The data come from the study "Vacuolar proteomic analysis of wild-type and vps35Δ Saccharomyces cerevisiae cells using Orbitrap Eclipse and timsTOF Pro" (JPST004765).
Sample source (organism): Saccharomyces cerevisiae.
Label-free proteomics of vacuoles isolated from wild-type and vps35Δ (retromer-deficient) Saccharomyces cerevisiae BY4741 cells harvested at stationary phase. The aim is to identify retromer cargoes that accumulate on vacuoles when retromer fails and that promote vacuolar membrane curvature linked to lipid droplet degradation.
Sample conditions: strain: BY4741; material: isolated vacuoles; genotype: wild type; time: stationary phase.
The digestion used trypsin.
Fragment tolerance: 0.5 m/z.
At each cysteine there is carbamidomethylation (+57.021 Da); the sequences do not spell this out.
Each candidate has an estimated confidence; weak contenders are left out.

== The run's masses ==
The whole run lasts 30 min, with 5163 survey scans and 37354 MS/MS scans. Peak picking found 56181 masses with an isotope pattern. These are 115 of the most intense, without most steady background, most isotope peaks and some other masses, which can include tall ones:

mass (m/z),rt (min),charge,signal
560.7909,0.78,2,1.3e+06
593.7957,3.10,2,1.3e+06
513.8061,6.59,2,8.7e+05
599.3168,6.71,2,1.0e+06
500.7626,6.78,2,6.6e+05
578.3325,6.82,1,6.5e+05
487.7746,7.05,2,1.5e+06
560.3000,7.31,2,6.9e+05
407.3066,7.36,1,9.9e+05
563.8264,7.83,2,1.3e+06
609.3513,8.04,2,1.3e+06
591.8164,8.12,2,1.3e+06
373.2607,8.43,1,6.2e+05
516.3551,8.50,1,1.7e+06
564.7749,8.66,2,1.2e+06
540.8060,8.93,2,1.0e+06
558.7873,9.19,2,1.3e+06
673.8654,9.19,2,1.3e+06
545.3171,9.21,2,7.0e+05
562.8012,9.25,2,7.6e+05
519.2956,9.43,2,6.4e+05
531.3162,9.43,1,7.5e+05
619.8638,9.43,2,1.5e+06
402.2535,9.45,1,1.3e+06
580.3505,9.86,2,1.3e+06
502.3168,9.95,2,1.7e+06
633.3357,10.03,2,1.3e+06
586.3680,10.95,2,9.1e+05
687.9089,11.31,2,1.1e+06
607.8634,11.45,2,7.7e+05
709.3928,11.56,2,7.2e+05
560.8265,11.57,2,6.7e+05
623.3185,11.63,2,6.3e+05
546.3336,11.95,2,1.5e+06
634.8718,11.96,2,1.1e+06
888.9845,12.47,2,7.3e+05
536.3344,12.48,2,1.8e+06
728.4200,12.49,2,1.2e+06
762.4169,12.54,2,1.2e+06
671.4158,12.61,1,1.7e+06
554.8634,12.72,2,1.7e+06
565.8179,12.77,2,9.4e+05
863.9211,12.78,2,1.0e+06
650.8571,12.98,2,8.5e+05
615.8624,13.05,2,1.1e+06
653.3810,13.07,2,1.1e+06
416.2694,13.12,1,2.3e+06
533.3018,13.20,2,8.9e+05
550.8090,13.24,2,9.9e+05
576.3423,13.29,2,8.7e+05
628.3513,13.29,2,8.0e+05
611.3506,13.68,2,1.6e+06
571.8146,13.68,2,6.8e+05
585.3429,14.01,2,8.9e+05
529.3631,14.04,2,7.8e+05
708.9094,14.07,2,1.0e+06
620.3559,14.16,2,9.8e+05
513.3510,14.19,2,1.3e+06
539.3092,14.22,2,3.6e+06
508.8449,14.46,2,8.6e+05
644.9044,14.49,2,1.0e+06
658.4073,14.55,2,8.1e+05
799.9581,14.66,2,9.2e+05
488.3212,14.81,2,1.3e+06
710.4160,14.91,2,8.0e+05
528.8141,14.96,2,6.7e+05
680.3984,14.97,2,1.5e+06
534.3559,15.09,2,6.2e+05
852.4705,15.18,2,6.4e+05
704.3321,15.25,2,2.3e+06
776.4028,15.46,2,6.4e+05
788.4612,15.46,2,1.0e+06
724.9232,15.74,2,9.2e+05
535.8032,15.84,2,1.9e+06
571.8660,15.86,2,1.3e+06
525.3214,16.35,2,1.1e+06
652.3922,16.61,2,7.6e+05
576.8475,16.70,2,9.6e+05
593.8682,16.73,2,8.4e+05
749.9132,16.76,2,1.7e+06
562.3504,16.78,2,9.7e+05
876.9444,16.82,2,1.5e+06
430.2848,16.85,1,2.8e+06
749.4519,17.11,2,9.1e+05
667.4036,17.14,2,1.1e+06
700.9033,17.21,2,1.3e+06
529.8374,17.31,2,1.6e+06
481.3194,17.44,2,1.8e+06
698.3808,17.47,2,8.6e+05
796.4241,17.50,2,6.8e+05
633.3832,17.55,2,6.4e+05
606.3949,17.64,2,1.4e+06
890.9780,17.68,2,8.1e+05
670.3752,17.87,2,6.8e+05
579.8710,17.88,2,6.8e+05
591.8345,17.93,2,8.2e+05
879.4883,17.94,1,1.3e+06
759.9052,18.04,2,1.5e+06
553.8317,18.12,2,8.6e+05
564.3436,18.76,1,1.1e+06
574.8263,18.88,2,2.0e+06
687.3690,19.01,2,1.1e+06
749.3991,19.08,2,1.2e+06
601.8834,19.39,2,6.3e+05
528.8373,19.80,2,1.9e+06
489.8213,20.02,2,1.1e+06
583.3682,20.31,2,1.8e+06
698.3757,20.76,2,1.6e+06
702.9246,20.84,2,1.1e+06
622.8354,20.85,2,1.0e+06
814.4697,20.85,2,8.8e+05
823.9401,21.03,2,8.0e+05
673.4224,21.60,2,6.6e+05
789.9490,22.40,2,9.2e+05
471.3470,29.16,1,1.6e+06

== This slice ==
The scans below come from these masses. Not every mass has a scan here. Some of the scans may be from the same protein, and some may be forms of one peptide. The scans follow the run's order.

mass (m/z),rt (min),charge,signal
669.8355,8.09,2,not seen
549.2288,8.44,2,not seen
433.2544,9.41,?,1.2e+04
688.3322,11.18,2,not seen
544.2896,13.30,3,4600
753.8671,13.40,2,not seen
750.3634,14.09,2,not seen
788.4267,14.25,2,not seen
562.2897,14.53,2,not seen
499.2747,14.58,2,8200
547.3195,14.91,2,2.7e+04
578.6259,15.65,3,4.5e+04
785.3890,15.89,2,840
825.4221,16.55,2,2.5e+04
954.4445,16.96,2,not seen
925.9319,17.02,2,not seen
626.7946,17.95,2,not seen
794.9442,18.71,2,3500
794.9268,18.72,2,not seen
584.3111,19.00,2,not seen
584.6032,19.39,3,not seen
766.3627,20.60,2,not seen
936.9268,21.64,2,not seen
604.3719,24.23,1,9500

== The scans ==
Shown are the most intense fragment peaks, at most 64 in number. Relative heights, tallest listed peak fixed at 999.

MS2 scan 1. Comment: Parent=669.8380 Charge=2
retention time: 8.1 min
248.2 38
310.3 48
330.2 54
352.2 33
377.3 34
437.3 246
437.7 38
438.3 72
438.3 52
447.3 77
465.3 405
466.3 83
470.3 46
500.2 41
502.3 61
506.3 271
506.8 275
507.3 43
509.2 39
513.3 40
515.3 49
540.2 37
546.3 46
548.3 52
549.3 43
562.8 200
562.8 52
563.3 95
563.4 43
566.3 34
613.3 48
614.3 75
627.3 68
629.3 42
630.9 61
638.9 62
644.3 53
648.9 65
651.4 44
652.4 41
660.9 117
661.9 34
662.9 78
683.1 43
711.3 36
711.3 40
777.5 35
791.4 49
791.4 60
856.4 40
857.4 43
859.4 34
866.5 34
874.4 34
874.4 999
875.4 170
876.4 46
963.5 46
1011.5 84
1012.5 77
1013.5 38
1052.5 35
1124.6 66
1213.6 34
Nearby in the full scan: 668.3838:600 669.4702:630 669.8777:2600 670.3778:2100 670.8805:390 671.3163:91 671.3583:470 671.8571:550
Fragment matches: 248.2 = y2 +TK, 377.3 = y3 +E, 548.3 = y5 +GN, 777.5 = y7 +ND, 874.4 = y8 +P, 437.7 = y8 2+, 1011.5 = y9 +H, 506.3 = y9 2+, 1124.6 = y10 +I, 562.8 = y10 2+, 613.3 = y11 2+ +T, 465.3 = b4, 791.4 = b7 +PND, 856.4 = y8-H2O, 857.4 = y8-NH3, 310.3 = b3-H2O, 447.3 = b4-H2O, 437.3 = a4, 660.9 = precursor-H2O 2+, 466.3 = b4 13C, 875.4 = y8 13C
Proposed peptide: ITIHPNDGNETK
Assignment confidence: 99%
Source protein: GTP-binding protein YPT52 (YPT52, P36018)

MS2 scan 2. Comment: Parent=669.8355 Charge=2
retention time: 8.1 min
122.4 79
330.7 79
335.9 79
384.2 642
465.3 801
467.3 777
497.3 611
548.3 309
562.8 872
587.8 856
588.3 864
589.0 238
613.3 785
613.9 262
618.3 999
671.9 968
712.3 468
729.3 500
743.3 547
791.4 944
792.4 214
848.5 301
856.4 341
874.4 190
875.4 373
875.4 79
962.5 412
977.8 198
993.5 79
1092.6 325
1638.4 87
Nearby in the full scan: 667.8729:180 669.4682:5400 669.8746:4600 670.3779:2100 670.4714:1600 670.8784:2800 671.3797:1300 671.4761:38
The same precursor as scan 1 and at about the same time. The peaks in common include that scan's b4, b7, y5, y8, y10 2+ and y11 2+.
Fragment matches: 548.3 = y5, 874.4 = y8 +PND, 562.8 = y10 2+ +IH, 613.3 = y11 2+ +T, 465.3 = b4, 791.4 = b7 +PND, 848.5 = b8 +G, 962.5 = b9 +N, 993.5 = y9-H2O, 792.4 = b7 13C
Proposed peptide: ITIHPNDGNETK
Assignment confidence: 99%
Source protein: GTP-binding protein YPT52 (YPT52, P36018)

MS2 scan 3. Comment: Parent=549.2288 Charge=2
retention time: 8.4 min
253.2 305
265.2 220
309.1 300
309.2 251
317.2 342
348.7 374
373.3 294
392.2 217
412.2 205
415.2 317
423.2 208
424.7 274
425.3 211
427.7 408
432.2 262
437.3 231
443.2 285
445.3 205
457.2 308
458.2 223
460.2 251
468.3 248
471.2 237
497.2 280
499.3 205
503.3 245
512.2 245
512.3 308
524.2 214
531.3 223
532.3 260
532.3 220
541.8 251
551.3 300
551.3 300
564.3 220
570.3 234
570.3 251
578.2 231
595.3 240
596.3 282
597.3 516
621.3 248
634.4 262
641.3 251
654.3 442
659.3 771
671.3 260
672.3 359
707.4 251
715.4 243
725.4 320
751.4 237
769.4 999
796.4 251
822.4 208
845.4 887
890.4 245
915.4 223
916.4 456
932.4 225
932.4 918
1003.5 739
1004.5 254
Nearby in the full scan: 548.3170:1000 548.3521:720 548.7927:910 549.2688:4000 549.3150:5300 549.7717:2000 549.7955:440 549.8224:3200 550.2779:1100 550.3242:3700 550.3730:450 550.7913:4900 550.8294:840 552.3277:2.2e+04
Fragment matches: 253.2 = y2 +AY, 531.3 = b4, 659.3 = b5 +Q, 845.4 = b7 +AD, 916.4 = b8 +A, 641.3 = b5-H2O
Proposed peptide: THEYQADAY
Assignment confidence: 30%
Source protein: CAAX prenyl protease 1 (STE24, P47154), if the peptide is right

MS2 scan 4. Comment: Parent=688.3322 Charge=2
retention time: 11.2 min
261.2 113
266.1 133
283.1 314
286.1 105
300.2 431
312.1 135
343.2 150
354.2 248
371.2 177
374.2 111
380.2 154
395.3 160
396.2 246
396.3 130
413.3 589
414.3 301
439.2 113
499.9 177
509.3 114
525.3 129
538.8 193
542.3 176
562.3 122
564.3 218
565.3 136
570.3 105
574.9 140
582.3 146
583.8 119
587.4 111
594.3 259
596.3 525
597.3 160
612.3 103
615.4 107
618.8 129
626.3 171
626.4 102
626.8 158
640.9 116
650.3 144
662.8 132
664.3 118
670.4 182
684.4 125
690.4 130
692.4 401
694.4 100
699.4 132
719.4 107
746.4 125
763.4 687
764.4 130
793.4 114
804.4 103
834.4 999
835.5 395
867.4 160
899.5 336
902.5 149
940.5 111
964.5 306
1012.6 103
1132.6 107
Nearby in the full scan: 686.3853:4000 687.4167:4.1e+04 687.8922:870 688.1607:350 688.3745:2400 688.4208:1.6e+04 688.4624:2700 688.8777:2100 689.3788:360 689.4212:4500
Fragment matches: 564.3 = y4, 692.4 = y5 +Q, 763.4 = y6 +A, 834.4 = y7 +A, 538.8 = y9 2+ +LE, 300.2 = b3 +NGQ, 413.3 = b4 +L, 542.3 = b5 +E, 684.4 = b7 +AA, 286.1 = y2-H2O, 746.4 = y6-NH3, 283.1 = b3-NH3, 395.3 = b4-H2O, 396.2 = b4-NH3, 525.3 = b5-NH3, 596.3 = b6-NH3, 597.3 = b6-NH3 13C, 764.4 = y6 13C, 835.5 = y7 13C
Proposed peptide: NGQLEAAQLM[Oxidation]ER
Assignment confidence: 99%
Source protein: Membrane-anchored lipid-binding protein LAM5 (LAM5, P43560)

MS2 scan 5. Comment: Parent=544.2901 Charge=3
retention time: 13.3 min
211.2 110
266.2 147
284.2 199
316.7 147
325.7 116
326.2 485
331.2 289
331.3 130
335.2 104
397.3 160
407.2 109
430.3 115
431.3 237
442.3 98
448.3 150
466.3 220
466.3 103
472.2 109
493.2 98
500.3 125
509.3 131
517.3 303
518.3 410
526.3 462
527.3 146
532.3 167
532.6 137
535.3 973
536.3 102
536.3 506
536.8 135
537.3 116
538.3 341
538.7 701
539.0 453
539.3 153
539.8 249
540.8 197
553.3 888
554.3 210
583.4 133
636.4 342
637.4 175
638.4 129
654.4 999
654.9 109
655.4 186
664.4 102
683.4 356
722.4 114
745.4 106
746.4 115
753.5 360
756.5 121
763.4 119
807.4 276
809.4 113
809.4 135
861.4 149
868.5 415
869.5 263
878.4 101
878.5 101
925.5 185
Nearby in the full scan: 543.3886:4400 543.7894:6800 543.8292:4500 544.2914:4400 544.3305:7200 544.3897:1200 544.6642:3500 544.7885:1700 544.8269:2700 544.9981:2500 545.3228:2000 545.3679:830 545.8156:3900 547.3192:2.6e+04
Fragment matches: 284.2 = y2 +HK, 397.3 = y3 +I, 526.3 = y4 +E, 654.4 = y5 +Q, 753.5 = y6 +V, 868.5 = y7 +D, 583.4 = y10 2+ +SPL, 683.4 = y12 2+ +SL, 266.2 = b2 +QH, 466.3 = b4 +SL, 325.7 = b6 2+ +SP, 763.4 = b7 +L, 878.4 = b8 +D, 509.3 = y4-NH3, 636.4 = y5-H2O, 335.2 = b3-H2O, 448.3 = b4-H2O, 535.3 = b5-H2O, 745.4 = b7-H2O, 553.3 = b5 or b10 2+, 538.7 = precursor-H2O 3+, 527.3 = y4 13C, 869.5 = y7 13C
Proposed peptide: QHSLSPLDVQEIHK
Assignment confidence: 99%
Source protein: E3 ubiquitin-protein ligase PEP5 (PEP5, P12868)

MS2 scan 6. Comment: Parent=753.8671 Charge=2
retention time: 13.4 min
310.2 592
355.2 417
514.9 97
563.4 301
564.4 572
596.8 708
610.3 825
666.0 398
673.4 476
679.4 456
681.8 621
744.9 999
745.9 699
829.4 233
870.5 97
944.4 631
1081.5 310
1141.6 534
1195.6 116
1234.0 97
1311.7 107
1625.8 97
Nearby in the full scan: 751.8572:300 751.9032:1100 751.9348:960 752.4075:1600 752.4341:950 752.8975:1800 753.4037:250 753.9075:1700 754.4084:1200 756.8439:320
Fragment matches: 310.2 = y2 +YK, 829.4 = y6, 944.4 = y7 +D, 1081.5 = y8 +H, 563.4 = b5, 744.9 = precursor-H2O 2+
Proposed peptide: ALLQHDFEQDYK
Assignment confidence: 85%
Source protein: Alpha-1,2-mannosyltransferase MNN5 (MNN5, P46982)

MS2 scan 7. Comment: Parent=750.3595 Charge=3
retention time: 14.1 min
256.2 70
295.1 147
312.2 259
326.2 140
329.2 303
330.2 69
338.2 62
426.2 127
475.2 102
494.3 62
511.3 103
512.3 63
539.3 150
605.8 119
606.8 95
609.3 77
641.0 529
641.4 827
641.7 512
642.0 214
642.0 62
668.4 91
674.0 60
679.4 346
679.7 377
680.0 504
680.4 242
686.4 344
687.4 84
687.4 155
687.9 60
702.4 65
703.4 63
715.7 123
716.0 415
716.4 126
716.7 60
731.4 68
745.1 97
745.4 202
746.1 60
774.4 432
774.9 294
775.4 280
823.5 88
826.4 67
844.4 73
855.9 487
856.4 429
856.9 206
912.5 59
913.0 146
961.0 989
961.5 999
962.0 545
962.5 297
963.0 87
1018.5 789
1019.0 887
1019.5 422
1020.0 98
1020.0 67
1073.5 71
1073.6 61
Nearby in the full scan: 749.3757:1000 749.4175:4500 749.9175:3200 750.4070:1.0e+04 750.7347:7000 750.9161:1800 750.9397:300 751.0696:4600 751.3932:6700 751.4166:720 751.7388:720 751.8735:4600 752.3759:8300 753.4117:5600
Fragment matches: 295.1 = y5 2+, 686.4 = y6 +P, 823.5 = y7 +H, 1073.5 = y9 +YS, 605.8 = y10 2+ +H, 774.4 = y13 2+ +SSY, 855.9 = y14 2+ +Y, 912.5 = y15 2+ +L, 961.0 = y16 2+ +P, 641.4 = y16 3+, 1018.5 = y17 2+ +D, 679.7 = y17 3+, 329.2 = b3 +NVD, 426.2 = b4 +P, 539.3 = b5 +L, 702.4 = b6 +Y, 668.4 = y6-H2O, 312.2 = b3-NH3, 511.3 = b9-H2O 2+ or a5
Proposed peptide: NVDPLYSSYHYSHPTLAER
Assignment confidence: 99%
Source protein: CAAX prenyl protease 1 (STE24, P47154)

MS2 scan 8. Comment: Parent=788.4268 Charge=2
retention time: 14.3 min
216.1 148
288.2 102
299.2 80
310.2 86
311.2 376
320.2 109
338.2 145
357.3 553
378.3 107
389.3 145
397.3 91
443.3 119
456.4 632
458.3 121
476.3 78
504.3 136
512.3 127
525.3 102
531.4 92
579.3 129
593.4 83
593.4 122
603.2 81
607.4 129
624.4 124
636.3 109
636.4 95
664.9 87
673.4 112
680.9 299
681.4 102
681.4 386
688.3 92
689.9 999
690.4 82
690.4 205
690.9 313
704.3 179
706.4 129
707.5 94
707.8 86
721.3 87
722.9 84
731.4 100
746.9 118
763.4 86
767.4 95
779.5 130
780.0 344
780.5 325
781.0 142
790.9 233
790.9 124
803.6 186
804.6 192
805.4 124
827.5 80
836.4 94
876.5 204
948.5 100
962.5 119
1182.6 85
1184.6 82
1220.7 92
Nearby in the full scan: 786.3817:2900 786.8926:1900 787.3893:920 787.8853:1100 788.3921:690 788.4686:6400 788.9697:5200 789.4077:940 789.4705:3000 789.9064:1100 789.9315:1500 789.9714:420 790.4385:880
Fragment matches: 357.3 = y3 +PLK, 456.4 = y4 +V, 593.4 = y5 +H, 706.4 = y6 +L, 803.6 = y7 +P, 624.4 = y11 2+, 680.9 = y12 2+ +I, 731.4 = y13 2+ +T, 216.1 = b2 +NT, 443.3 = b4 +IN, 311.2 = b3-H2O, 512.3 = b5-H2O, 779.5 = precursor-H2O 2+
Proposed peptide: NTINSDQPLHVPLK
Assignment confidence: 99%
Source protein: E3 ubiquitin-protein ligase PEP5 (PEP5, P12868)

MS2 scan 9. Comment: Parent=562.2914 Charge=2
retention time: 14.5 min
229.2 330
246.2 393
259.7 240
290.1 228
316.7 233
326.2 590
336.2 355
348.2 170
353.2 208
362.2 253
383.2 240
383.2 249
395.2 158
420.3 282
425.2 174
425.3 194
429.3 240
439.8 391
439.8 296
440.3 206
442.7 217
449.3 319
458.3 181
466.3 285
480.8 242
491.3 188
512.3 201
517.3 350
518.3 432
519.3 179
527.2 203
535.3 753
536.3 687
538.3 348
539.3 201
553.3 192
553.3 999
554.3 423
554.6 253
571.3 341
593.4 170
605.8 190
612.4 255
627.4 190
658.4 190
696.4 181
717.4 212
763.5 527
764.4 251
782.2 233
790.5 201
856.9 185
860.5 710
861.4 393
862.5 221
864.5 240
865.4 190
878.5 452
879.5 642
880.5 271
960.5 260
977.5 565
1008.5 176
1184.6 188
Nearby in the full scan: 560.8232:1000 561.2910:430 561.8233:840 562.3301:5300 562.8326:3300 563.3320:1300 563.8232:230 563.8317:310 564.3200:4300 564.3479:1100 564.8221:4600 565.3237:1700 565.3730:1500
Relative to scan 5, this peptide measures about 507.28 Da lighter. Recurring here: that scan's b4, b7 and b8. Moved by the same mass: scan 5's y6 to 246.2 (y2 here).
Fragment matches: 246.2 = y2 +VQ, 571.3 = y5 +PLD, 658.4 = y6 +S, 353.2 = b3 +QHS, 466.3 = b4 +L, 763.5 = b7 +SPL, 878.5 = b8 +D, 439.8 = b8 2+, 977.5 = b9 +V, 336.2 = b3-NH3, 449.3 = b4-NH3, 535.3 = b5-H2O, 860.5 = b8-H2O, 960.5 = b9-NH3, 764.4 = b7 13C, 861.4 = b8-H2O 13C
Proposed peptide: QHSLSPLDVQ
Assignment confidence: 99%
Source protein: E3 ubiquitin-protein ligase PEP5 (PEP5, P12868)

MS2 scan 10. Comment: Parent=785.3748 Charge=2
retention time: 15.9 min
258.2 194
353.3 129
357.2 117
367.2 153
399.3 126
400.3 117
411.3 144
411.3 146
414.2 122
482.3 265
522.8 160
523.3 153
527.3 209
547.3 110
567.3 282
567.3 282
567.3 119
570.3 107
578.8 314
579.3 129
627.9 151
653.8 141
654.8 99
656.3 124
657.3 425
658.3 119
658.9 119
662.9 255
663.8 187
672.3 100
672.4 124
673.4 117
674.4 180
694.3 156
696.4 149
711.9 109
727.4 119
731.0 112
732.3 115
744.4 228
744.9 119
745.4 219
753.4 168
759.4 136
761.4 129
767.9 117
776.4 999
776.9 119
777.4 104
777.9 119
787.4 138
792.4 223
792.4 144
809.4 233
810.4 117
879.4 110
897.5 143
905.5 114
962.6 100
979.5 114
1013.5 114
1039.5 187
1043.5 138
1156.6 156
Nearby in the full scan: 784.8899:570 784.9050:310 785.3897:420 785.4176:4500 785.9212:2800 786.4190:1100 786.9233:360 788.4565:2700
Fragment matches: 567.3 = y4, 696.4 = y5 +E, 809.4 = y6 +L, 1043.5 = y8 +M[Oxidation]S, 1156.6 = y9 +L, 578.8 = y9 2+, 357.2 = b3 +QVE, 414.2 = b4 +G, 527.3 = b5 +L, 674.4 = b6 +M[Oxidation], 761.4 = b7 +S, 258.2 = y2-H2O, 792.4 = y6-NH3, 879.4 = y7-NH3, 656.3 = b6-H2O, 657.3 = b6-NH3, 744.4 = b7-NH3, 776.4 = precursor-H2O 2+, 658.3 = b6-NH3 13C, 810.4 = y6 13C
Proposed peptide: QVEGLM[Oxidation]SLEQYEK
Assignment confidence: 99%
Source protein: Glycine cleavage system H protein, mitochondrial (GCV3, P39726)

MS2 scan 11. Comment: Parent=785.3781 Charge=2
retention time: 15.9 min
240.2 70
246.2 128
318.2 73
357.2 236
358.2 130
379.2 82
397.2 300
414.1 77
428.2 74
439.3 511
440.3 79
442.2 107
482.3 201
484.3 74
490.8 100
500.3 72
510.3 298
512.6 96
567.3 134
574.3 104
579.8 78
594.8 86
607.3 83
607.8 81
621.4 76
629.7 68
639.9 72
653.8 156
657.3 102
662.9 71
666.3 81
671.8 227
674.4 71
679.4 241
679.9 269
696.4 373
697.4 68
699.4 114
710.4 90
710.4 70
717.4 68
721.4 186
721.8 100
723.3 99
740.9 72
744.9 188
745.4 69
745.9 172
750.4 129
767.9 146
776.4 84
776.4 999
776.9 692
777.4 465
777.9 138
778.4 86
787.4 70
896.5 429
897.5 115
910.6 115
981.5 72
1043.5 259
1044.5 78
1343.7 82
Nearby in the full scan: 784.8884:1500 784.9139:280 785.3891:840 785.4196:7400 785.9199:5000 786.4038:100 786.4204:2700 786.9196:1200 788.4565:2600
The same precursor as scan 10 and at about the same time. Recurring here: scan 10's b3, b4, b6, y4, y5 and y8.
Fragment matches: 439.3 = y3 +YEK, 567.3 = y4 +Q, 696.4 = y5 +E, 896.5 = y7 +SL, 1043.5 = y8 +M[Oxidation], 607.3 = y10 2+ +GL, 671.8 = y11 2+ +E, 721.4 = y12 2+ +V, 357.2 = b3 +QVE, 414.1 = b4 +G, 674.4 = b6 +LM[Oxidation], 679.4 = y5-NH3, 662.9 = y11-H2O 2+, 397.2 = b4-NH3, 510.3 = b5-NH3, 657.3 = b6-NH3, 776.4 = precursor-H2O 2+, 440.3 = y3 13C, 697.4 = y5 13C, 897.5 = y7 13C, 1044.5 = y8 13C
Proposed peptide: QVEGLM[Oxidation]SLEQYEK
Assignment confidence: 99%
Source protein: Glycine cleavage system H protein, mitochondrial (GCV3, P39726)

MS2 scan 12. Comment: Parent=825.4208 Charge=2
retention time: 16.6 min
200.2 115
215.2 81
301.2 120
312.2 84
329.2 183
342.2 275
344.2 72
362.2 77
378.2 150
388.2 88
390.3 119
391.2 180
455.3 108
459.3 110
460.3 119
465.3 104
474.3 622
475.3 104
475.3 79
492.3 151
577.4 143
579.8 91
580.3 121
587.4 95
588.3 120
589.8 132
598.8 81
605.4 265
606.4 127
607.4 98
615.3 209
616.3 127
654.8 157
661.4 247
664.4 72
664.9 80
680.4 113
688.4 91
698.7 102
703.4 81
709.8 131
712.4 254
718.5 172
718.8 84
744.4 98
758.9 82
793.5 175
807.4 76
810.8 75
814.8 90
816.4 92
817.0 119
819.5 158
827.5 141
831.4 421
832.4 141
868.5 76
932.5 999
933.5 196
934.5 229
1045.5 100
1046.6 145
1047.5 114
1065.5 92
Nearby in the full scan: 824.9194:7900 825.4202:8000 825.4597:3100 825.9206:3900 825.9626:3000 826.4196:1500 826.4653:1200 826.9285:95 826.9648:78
Fragment matches: 459.3 = y3 +M[Oxidation]HR, 615.3 = y5 +GV, 744.4 = y6 +E, 831.4 = y7 +S, 932.5 = y8 +T, 1045.5 = y9 +L, 579.8 = y10 2+ +L, 661.4 = y11 2+ +Y, 329.2 = b3 +NIT, 492.3 = b4 +Y, 605.4 = b5 +L, 718.5 = b6 +L, 819.5 = b7 +T, 474.3 = b4-H2O, 587.4 = b5-H2O, 588.3 = b5-NH3, 200.2 = a2, 301.2 = a3, 577.4 = a5, 312.2 = y2 or b3-NH3, 816.4 = precursor-H2O 2+, 606.4 = b5 13C, 832.4 = y7 13C, 933.5 = y8 13C
Proposed peptide: NITYLLTSEGVM[Oxidation]HR
Assignment confidence: 99%
Source protein: E3 ubiquitin-protein ligase PEP5 (PEP5, P12868)

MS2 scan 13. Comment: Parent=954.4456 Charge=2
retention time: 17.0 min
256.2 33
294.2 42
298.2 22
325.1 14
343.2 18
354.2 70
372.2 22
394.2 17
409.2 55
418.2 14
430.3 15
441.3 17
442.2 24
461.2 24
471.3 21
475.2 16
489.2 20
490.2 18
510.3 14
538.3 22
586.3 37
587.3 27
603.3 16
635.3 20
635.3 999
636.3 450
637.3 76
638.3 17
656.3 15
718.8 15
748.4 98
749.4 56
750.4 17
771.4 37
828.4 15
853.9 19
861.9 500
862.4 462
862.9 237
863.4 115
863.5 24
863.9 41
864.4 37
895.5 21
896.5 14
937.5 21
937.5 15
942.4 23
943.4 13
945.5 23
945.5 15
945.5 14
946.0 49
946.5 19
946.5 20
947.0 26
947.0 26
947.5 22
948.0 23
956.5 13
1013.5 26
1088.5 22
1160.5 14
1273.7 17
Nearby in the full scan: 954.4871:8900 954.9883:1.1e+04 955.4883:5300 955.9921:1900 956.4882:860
Fragment matches: 294.2 = y2 +FK, 409.2 = y3 +D, 538.3 = y4 +E, 635.3 = y5 +P, 748.4 = y6 +I, 895.5 = y7 +F, 861.9 = y16 2+, 354.2 = b4, 771.4 = b8, 828.4 = b9 +G, 942.4 = b10 +N, 1013.5 = b11 +A, 1160.5 = b12 +F, 1273.7 = b13 +I, 945.5 = precursor-H2O 2+, 636.3 = y5 13C, 749.4 = y6 13C, 896.5 = y7 13C, 943.4 = b10 13C
Proposed peptide: GQPASSQDGNAFIPEDFK
Assignment confidence: 90%
Source protein: Bax inhibitor 1 (BXI1, P48558)

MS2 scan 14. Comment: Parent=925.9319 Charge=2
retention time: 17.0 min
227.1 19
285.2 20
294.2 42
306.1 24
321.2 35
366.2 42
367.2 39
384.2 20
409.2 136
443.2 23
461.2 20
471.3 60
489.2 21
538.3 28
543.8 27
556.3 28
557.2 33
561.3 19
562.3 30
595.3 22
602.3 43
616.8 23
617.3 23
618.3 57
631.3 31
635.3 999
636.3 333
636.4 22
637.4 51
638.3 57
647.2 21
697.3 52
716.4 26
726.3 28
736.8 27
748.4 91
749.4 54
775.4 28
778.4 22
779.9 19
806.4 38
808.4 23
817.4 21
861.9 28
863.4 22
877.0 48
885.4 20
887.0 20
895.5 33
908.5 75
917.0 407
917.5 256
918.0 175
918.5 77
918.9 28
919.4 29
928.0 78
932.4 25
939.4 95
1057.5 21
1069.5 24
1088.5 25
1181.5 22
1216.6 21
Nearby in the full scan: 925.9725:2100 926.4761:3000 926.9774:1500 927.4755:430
Against scan 13, the neutral mass is about 57.03 Da lighter. Recurring here: scan 13's y2, y3, y4, y5, y6, y7 and y16 2+. Moved by the same mass: scan 13's b10 to 885.4 (b9 here), b13 to 1216.6 (b12 here).
Fragment matches: 294.2 = y2 +FK, 409.2 = y3 +D, 538.3 = y4 +E, 635.3 = y5 +P, 748.4 = y6 +I, 895.5 = y7 +F, 861.9 = y16 2+, 384.2 = b4, 471.3 = b5 +S, 885.4 = b9, 1216.6 = b12 +AFI, 617.3 = y5-H2O, 366.2 = b4-H2O, 697.3 = b7-NH3, 939.4 = b10-NH3, 443.2 = a5, 917.0 = precursor-H2O 2+, 636.3 = y5 13C, 749.4 = y6 13C
Proposed peptide: QPASSQDGNAFIPEDFK
Assignment confidence: 99%
Source protein: Bax inhibitor 1 (BXI1, P48558)

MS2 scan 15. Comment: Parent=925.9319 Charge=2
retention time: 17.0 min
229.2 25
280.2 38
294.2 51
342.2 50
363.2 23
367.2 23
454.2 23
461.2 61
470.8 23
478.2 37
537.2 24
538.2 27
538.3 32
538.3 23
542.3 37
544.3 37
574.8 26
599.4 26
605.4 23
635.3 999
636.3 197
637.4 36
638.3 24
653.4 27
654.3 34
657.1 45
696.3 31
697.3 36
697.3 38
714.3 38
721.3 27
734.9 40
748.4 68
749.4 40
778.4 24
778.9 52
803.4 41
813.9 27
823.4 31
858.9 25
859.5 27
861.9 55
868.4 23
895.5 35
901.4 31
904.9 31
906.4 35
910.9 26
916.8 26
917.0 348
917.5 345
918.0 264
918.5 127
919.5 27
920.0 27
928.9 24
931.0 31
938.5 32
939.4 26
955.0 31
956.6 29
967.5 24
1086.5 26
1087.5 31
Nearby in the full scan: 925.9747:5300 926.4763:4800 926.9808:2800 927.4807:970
Same precursor as scan 14 and at about the same time. Recurring here: scan 14's y2, y4, y5, y6 and y7.
Fragment matches: 294.2 = y2 +FK, 538.3 = y4 +ED, 635.3 = y5 +P, 748.4 = y6 +I, 895.5 = y7 +F, 599.4 = b6, 714.3 = b7 +D, 956.6 = b10 +GNA, 280.2 = b3-NH3, 367.2 = b4-NH3, 454.2 = b5-NH3, 696.3 = b7-H2O, 697.3 = b7-NH3, 868.4 = b9-NH3, 938.5 = b10-H2O, 1086.5 = b11-NH3, 917.0 = precursor-H2O 2+, 636.3 = y5 13C, 749.4 = y6 13C
Proposed peptide: QPASSQDGNAFIPEDFK
Assignment confidence: 99%
Source protein: Bax inhibitor 1 (BXI1, P48558)

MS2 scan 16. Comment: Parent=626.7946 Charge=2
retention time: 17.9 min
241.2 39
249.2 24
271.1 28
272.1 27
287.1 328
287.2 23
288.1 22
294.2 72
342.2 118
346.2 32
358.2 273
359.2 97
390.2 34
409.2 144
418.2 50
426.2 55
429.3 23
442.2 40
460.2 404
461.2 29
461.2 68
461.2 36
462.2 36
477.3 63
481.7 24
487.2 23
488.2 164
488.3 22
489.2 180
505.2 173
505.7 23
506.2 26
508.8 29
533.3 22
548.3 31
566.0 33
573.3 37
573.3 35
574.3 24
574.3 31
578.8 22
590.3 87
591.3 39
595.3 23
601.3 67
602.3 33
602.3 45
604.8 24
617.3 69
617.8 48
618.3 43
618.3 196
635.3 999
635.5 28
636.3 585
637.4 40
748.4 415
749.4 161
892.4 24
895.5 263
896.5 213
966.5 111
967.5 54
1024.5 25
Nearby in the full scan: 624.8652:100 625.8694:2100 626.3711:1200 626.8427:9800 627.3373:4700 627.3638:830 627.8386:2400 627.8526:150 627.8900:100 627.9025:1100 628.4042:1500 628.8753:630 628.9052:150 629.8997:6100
Against scan 14, the neutral mass is about 598.27 Da lighter. The peaks in common include scan 14's y2, y3, y5, y6 and y7. Moved by the same mass: scan 14's b9 to 287.1 (b3 here).
Fragment matches: 294.2 = y2 +FK, 409.2 = y3 +D, 635.3 = y5 +PE, 748.4 = y6 +I, 895.5 = y7 +F, 966.5 = y8 +A, 287.1 = b3 +DGN, 358.2 = b4 +A, 505.2 = b5 +F, 617.3 = y5-H2O, 487.2 = b5-H2O, 488.2 = b5-NH3, 601.3 = b6-NH3, 477.3 = a5, 590.3 = a6, 617.8 = precursor-H2O 2+, 359.2 = b4 13C, 602.3 = b6-NH3 13C, 749.4 = y6 13C, 967.5 = y8 13C
Proposed peptide: DGNAFIPEDFK
Assignment confidence: 99%
Source protein: Bax inhibitor 1 (BXI1, P48558)

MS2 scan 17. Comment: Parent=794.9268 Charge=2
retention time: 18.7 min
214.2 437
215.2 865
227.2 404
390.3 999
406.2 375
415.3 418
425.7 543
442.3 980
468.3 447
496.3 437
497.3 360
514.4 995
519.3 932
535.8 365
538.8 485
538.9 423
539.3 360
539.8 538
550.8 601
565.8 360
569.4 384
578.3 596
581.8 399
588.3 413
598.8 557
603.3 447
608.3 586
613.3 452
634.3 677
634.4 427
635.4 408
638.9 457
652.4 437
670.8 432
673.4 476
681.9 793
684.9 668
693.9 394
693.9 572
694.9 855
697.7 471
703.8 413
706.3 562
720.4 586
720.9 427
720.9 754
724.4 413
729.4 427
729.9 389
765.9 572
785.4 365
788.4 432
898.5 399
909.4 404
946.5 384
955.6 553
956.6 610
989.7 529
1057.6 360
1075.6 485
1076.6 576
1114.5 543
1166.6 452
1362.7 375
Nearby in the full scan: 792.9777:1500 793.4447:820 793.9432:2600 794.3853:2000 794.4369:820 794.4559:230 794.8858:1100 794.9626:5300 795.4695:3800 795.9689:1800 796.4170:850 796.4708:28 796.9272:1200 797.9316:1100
Fragment matches: 514.4 = y5, 955.6 = y9, 535.8 = y10 2+ +D, 1362.7 = y12 +YE, 681.9 = y12 2+, 227.2 = b2 +II, 390.3 = b3 +Y, 519.3 = b4 +E, 634.3 = b5 +D, 946.5 = b8 +PSK, 1075.6 = b9 +E, 1057.6 = b9-H2O
Proposed peptide: IIYEDPSKEPITAL
Assignment confidence: 99%
Source protein: E3 ubiquitin-protein ligase PEP5 (PEP5, P12868)

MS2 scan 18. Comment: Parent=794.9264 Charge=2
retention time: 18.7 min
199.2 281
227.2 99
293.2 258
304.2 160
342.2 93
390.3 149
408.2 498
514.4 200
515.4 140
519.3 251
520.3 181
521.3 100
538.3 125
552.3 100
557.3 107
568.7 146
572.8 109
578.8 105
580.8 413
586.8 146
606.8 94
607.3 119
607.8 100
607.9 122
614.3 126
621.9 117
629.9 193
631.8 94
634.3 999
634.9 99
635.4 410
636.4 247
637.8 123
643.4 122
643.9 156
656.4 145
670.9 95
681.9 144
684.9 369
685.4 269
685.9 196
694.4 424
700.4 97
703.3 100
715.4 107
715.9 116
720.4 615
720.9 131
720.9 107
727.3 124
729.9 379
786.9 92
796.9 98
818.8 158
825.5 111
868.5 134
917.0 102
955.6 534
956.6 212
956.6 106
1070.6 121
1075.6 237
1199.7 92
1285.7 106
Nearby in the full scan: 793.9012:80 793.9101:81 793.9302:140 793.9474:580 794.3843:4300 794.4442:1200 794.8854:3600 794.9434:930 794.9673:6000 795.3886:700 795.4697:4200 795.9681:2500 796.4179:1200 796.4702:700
Same precursor as scan 17 and at about the same time. Recurring here: that scan's b2, b3, b4, b5, b9, y5, y9 and y12 2+.
Fragment matches: 304.2 = y3 +TAL, 514.4 = y5 +PI, 643.4 = y6 +E, 955.6 = y9 +PSK, 1070.6 = y10 +D, 1199.7 = y11 +E, 681.9 = y12 2+ +Y, 227.2 = b2 +II, 390.3 = b3 +Y, 519.3 = b4 +E, 634.3 = b5 +D, 1075.6 = b9, 1285.7 = b11 +PI, 199.2 = a2, 703.3 = a6, 956.6 = y9 13C
Proposed peptide: IIYEDPSKEPITAL
Assignment confidence: 99%
Source protein: E3 ubiquitin-protein ligase PEP5 (PEP5, P12868)

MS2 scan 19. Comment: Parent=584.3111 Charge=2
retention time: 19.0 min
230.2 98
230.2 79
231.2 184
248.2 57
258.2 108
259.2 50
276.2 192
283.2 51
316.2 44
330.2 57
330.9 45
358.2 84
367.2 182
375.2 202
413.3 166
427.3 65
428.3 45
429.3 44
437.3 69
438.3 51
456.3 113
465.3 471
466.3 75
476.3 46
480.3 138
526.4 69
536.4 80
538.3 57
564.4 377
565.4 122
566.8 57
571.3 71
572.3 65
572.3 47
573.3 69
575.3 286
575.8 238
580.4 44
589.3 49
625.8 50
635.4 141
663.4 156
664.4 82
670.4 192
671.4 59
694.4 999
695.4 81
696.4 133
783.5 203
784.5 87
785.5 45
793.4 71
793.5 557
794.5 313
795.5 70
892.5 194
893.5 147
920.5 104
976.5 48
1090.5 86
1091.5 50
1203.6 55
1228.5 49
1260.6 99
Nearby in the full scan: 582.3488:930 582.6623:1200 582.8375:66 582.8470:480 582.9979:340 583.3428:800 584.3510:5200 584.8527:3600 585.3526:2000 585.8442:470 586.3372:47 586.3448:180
Fragment matches: 230.2 = y2 +PN, 367.2 = y3 +H, 480.3 = y4 +L, 694.4 = y6 +DV, 793.5 = y7 +V, 892.5 = y8 +V, 276.2 = b2 +QF, 375.2 = b3 +V, 589.3 = b5 +VD, 258.2 = b2-H2O, 358.2 = b3-NH3, 456.3 = b4-H2O, 571.3 = b5-H2O, 670.4 = b6-H2O, 783.5 = b7-H2O, 920.5 = b8-H2O, 248.2 = a2, 575.3 = precursor-H2O 2+, 695.4 = y6 13C, 794.5 = y7 13C
Proposed peptide: QFVVDVLHPN
Assignment confidence: 99%
Source protein: Small ribosomal subunit protein eS24A (RPS24A, P0CX31)

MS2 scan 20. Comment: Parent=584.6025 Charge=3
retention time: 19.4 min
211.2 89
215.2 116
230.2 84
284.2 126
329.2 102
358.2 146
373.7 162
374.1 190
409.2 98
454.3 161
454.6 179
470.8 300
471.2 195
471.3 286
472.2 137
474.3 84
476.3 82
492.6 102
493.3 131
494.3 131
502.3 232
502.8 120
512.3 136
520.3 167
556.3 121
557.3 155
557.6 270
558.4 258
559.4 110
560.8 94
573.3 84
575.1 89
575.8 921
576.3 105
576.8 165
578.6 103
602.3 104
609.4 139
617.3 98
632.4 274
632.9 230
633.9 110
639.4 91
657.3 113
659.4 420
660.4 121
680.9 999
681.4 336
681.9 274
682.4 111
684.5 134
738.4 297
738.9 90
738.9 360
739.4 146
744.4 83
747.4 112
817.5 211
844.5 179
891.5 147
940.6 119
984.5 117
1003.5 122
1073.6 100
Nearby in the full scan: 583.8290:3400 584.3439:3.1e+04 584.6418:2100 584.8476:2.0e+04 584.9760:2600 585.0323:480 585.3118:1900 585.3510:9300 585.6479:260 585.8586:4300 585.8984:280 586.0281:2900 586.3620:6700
Fragment matches: 494.3 = y4, 609.4 = y5 +D, 817.5 = y7 +AH, 409.2 = y7 2+, 1003.5 = y9 +GE, 502.3 = y9 2+, 575.8 = y10 2+ +F, 632.4 = y11 2+ +I, 680.9 = y12 2+ +P, 738.4 = y13 2+ +D, 602.3 = b5, 476.3 = y4-H2O, 471.2 = b4-H2O
Proposed peptide: EM[Oxidation]DPIFGEAHDFLSK
Assignment confidence: 99%
Source protein: Glutamate--tRNA ligase, cytoplasmic (GUS1, P46655)

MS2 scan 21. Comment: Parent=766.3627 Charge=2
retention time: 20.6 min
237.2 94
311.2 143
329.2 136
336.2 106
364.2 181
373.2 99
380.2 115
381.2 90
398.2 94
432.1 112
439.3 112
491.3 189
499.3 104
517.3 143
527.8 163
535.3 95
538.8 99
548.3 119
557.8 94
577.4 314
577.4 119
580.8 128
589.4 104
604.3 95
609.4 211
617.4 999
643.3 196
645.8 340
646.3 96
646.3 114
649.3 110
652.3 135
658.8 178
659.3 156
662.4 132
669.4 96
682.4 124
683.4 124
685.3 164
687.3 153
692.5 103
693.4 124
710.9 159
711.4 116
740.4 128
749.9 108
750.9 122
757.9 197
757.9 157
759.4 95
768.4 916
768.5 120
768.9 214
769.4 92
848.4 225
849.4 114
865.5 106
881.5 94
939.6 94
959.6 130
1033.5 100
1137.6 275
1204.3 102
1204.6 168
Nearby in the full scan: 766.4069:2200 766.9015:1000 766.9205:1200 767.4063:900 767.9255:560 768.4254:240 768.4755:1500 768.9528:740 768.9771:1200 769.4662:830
Fragment matches: 364.2 = y3 +FPT, 617.4 = y5 +PR, 1033.5 = y8 +WDD, 517.3 = y8 2+, 1204.6 = y10 +GN, 652.3 = y11 2+ +V, 499.3 = b5, 685.3 = b6 +W
Proposed peptide: DLVGNWDDPRFPT
Assignment confidence: 99%
Source protein: Glutamate--tRNA ligase, cytoplasmic (GUS1, P46655)

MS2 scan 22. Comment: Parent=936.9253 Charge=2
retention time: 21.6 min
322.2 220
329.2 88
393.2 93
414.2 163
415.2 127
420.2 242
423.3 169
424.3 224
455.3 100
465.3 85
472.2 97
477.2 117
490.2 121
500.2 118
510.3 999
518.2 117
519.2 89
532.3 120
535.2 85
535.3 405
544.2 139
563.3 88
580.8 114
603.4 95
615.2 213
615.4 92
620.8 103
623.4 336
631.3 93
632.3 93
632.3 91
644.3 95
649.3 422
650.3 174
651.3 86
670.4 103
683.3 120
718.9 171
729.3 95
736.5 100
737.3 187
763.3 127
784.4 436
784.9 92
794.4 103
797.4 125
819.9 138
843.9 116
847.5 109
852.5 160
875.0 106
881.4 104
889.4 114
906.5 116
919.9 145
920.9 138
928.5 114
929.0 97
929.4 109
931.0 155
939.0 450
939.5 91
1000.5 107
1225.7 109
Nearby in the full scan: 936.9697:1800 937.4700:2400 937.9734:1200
Fragment matches: 322.2 = y2 +FR, 423.3 = y3 +T, 510.3 = y4 +S, 623.4 = y5 +L, 736.5 = y6 +L, 784.4 = y13 2+, 819.9 = y14 2+ +A, 420.2 = b4, 535.3 = b5 +D, 649.3 = b6 +N, 518.2 = b5-NH3, 631.3 = b6-H2O, 632.3 = b6-NH3, 729.3 = b7-NH3, 650.3 = b6 13C
Proposed peptide: SFANDNPEM[Oxidation]DLLSTFR
Assignment confidence: 99%
Source protein: E3 ubiquitin-protein ligase PEP5 (PEP5, P12868)

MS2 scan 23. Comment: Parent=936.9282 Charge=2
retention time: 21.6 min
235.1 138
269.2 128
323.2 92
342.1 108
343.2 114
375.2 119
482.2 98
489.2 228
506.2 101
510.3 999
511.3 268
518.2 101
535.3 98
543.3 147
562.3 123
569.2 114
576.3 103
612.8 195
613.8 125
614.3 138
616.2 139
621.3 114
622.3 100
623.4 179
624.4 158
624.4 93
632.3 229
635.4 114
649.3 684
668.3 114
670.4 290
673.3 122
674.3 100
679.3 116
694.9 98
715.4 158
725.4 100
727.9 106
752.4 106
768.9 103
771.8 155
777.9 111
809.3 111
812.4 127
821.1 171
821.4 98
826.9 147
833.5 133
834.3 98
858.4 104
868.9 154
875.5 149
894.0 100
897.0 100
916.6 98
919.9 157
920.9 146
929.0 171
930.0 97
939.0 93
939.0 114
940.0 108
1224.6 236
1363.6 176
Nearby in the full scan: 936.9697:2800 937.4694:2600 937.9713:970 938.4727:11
Same precursor as scan 22 and at about the same time. Recurring here: that scan's b5, b6, y4 and y5.
Fragment matches: 510.3 = y4, 623.4 = y5 +L, 1224.6 = y10, 612.8 = y10 2+, 235.1 = b2 +SF, 535.3 = b5 +AND, 649.3 = b6 +N, 875.5 = b8 +PE, 1363.6 = b12, 833.5 = y7-H2O, 518.2 = b5-NH3, 632.3 = b6-NH3, 858.4 = b8-NH3, 621.3 = a6, 511.3 = y4 13C
Proposed peptide: SFANDNPEM[Oxidation]DLLSTFR
Assignment confidence: 65%
Source protein: E3 ubiquitin-protein ligase PEP5 (PEP5, P12868), if the peptide is right

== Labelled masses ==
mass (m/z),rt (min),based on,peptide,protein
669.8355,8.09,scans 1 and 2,ITIHPNDGNETK,YPT52
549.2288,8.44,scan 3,THEYQADAY (only a guess),"STE24, if the peptide is right"
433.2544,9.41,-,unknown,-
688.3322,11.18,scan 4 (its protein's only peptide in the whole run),NGQLEAAQLM[Oxidation]ER,LAM5 (rests on one peptide)
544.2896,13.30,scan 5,QHSLSPLDVQEIHK,PEP5
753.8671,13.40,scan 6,ALLQHDFEQDYK,MNN5
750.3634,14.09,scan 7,NVDPLYSSYHYSHPTLAER,STE24
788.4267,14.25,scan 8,NTINSDQPLHVPLK,PEP5
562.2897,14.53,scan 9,QHSLSPLDVQ,PEP5
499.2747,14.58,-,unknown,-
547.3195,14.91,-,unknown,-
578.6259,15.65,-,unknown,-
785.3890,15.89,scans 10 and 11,QVEGLM[Oxidation]SLEQYEK,GCV3
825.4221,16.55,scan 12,NITYLLTSEGVM[Oxidation]HR,PEP5
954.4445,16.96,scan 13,GQPASSQDGNAFIPEDFK,BXI1
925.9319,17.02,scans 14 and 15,QPASSQDGNAFIPEDFK,BXI1
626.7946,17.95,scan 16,DGNAFIPEDFK,BXI1
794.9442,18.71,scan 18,IIYEDPSKEPITAL,PEP5
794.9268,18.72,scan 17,IIYEDPSKEPITAL,PEP5
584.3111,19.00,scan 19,QFVVDVLHPN,RPS24A
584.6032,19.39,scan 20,EM[Oxidation]DPIFGEAHDFLSK,GUS1
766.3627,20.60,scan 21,DLVGNWDDPRFPT,GUS1
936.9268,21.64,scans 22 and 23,SFANDNPEM[Oxidation]DLLSTFR,PEP5
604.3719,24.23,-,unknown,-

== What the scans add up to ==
- Scans 5, 8, 9, 12, 17, 18 and 22: 6 peptides of E3 ubiquitin-protein ligase PEP5 (PEP5, P12868). These scans cover residues 169-182, 333-346, 374-387, 775-790 and 911-924 of its 1029 residues. Scan 23 may belong here too.
- Scans 13, 14, 15 and 16: 3 peptides of Bax inhibitor 1 (BXI1, P48558). These scans cover residues 17-34 of its 297 residues.
- Scans 20 and 21: 2 peptides of Glutamate--tRNA ligase, cytoplasmic (GUS1, P46655). These scans cover residues 154-168 and 450-462 of its 708 residues.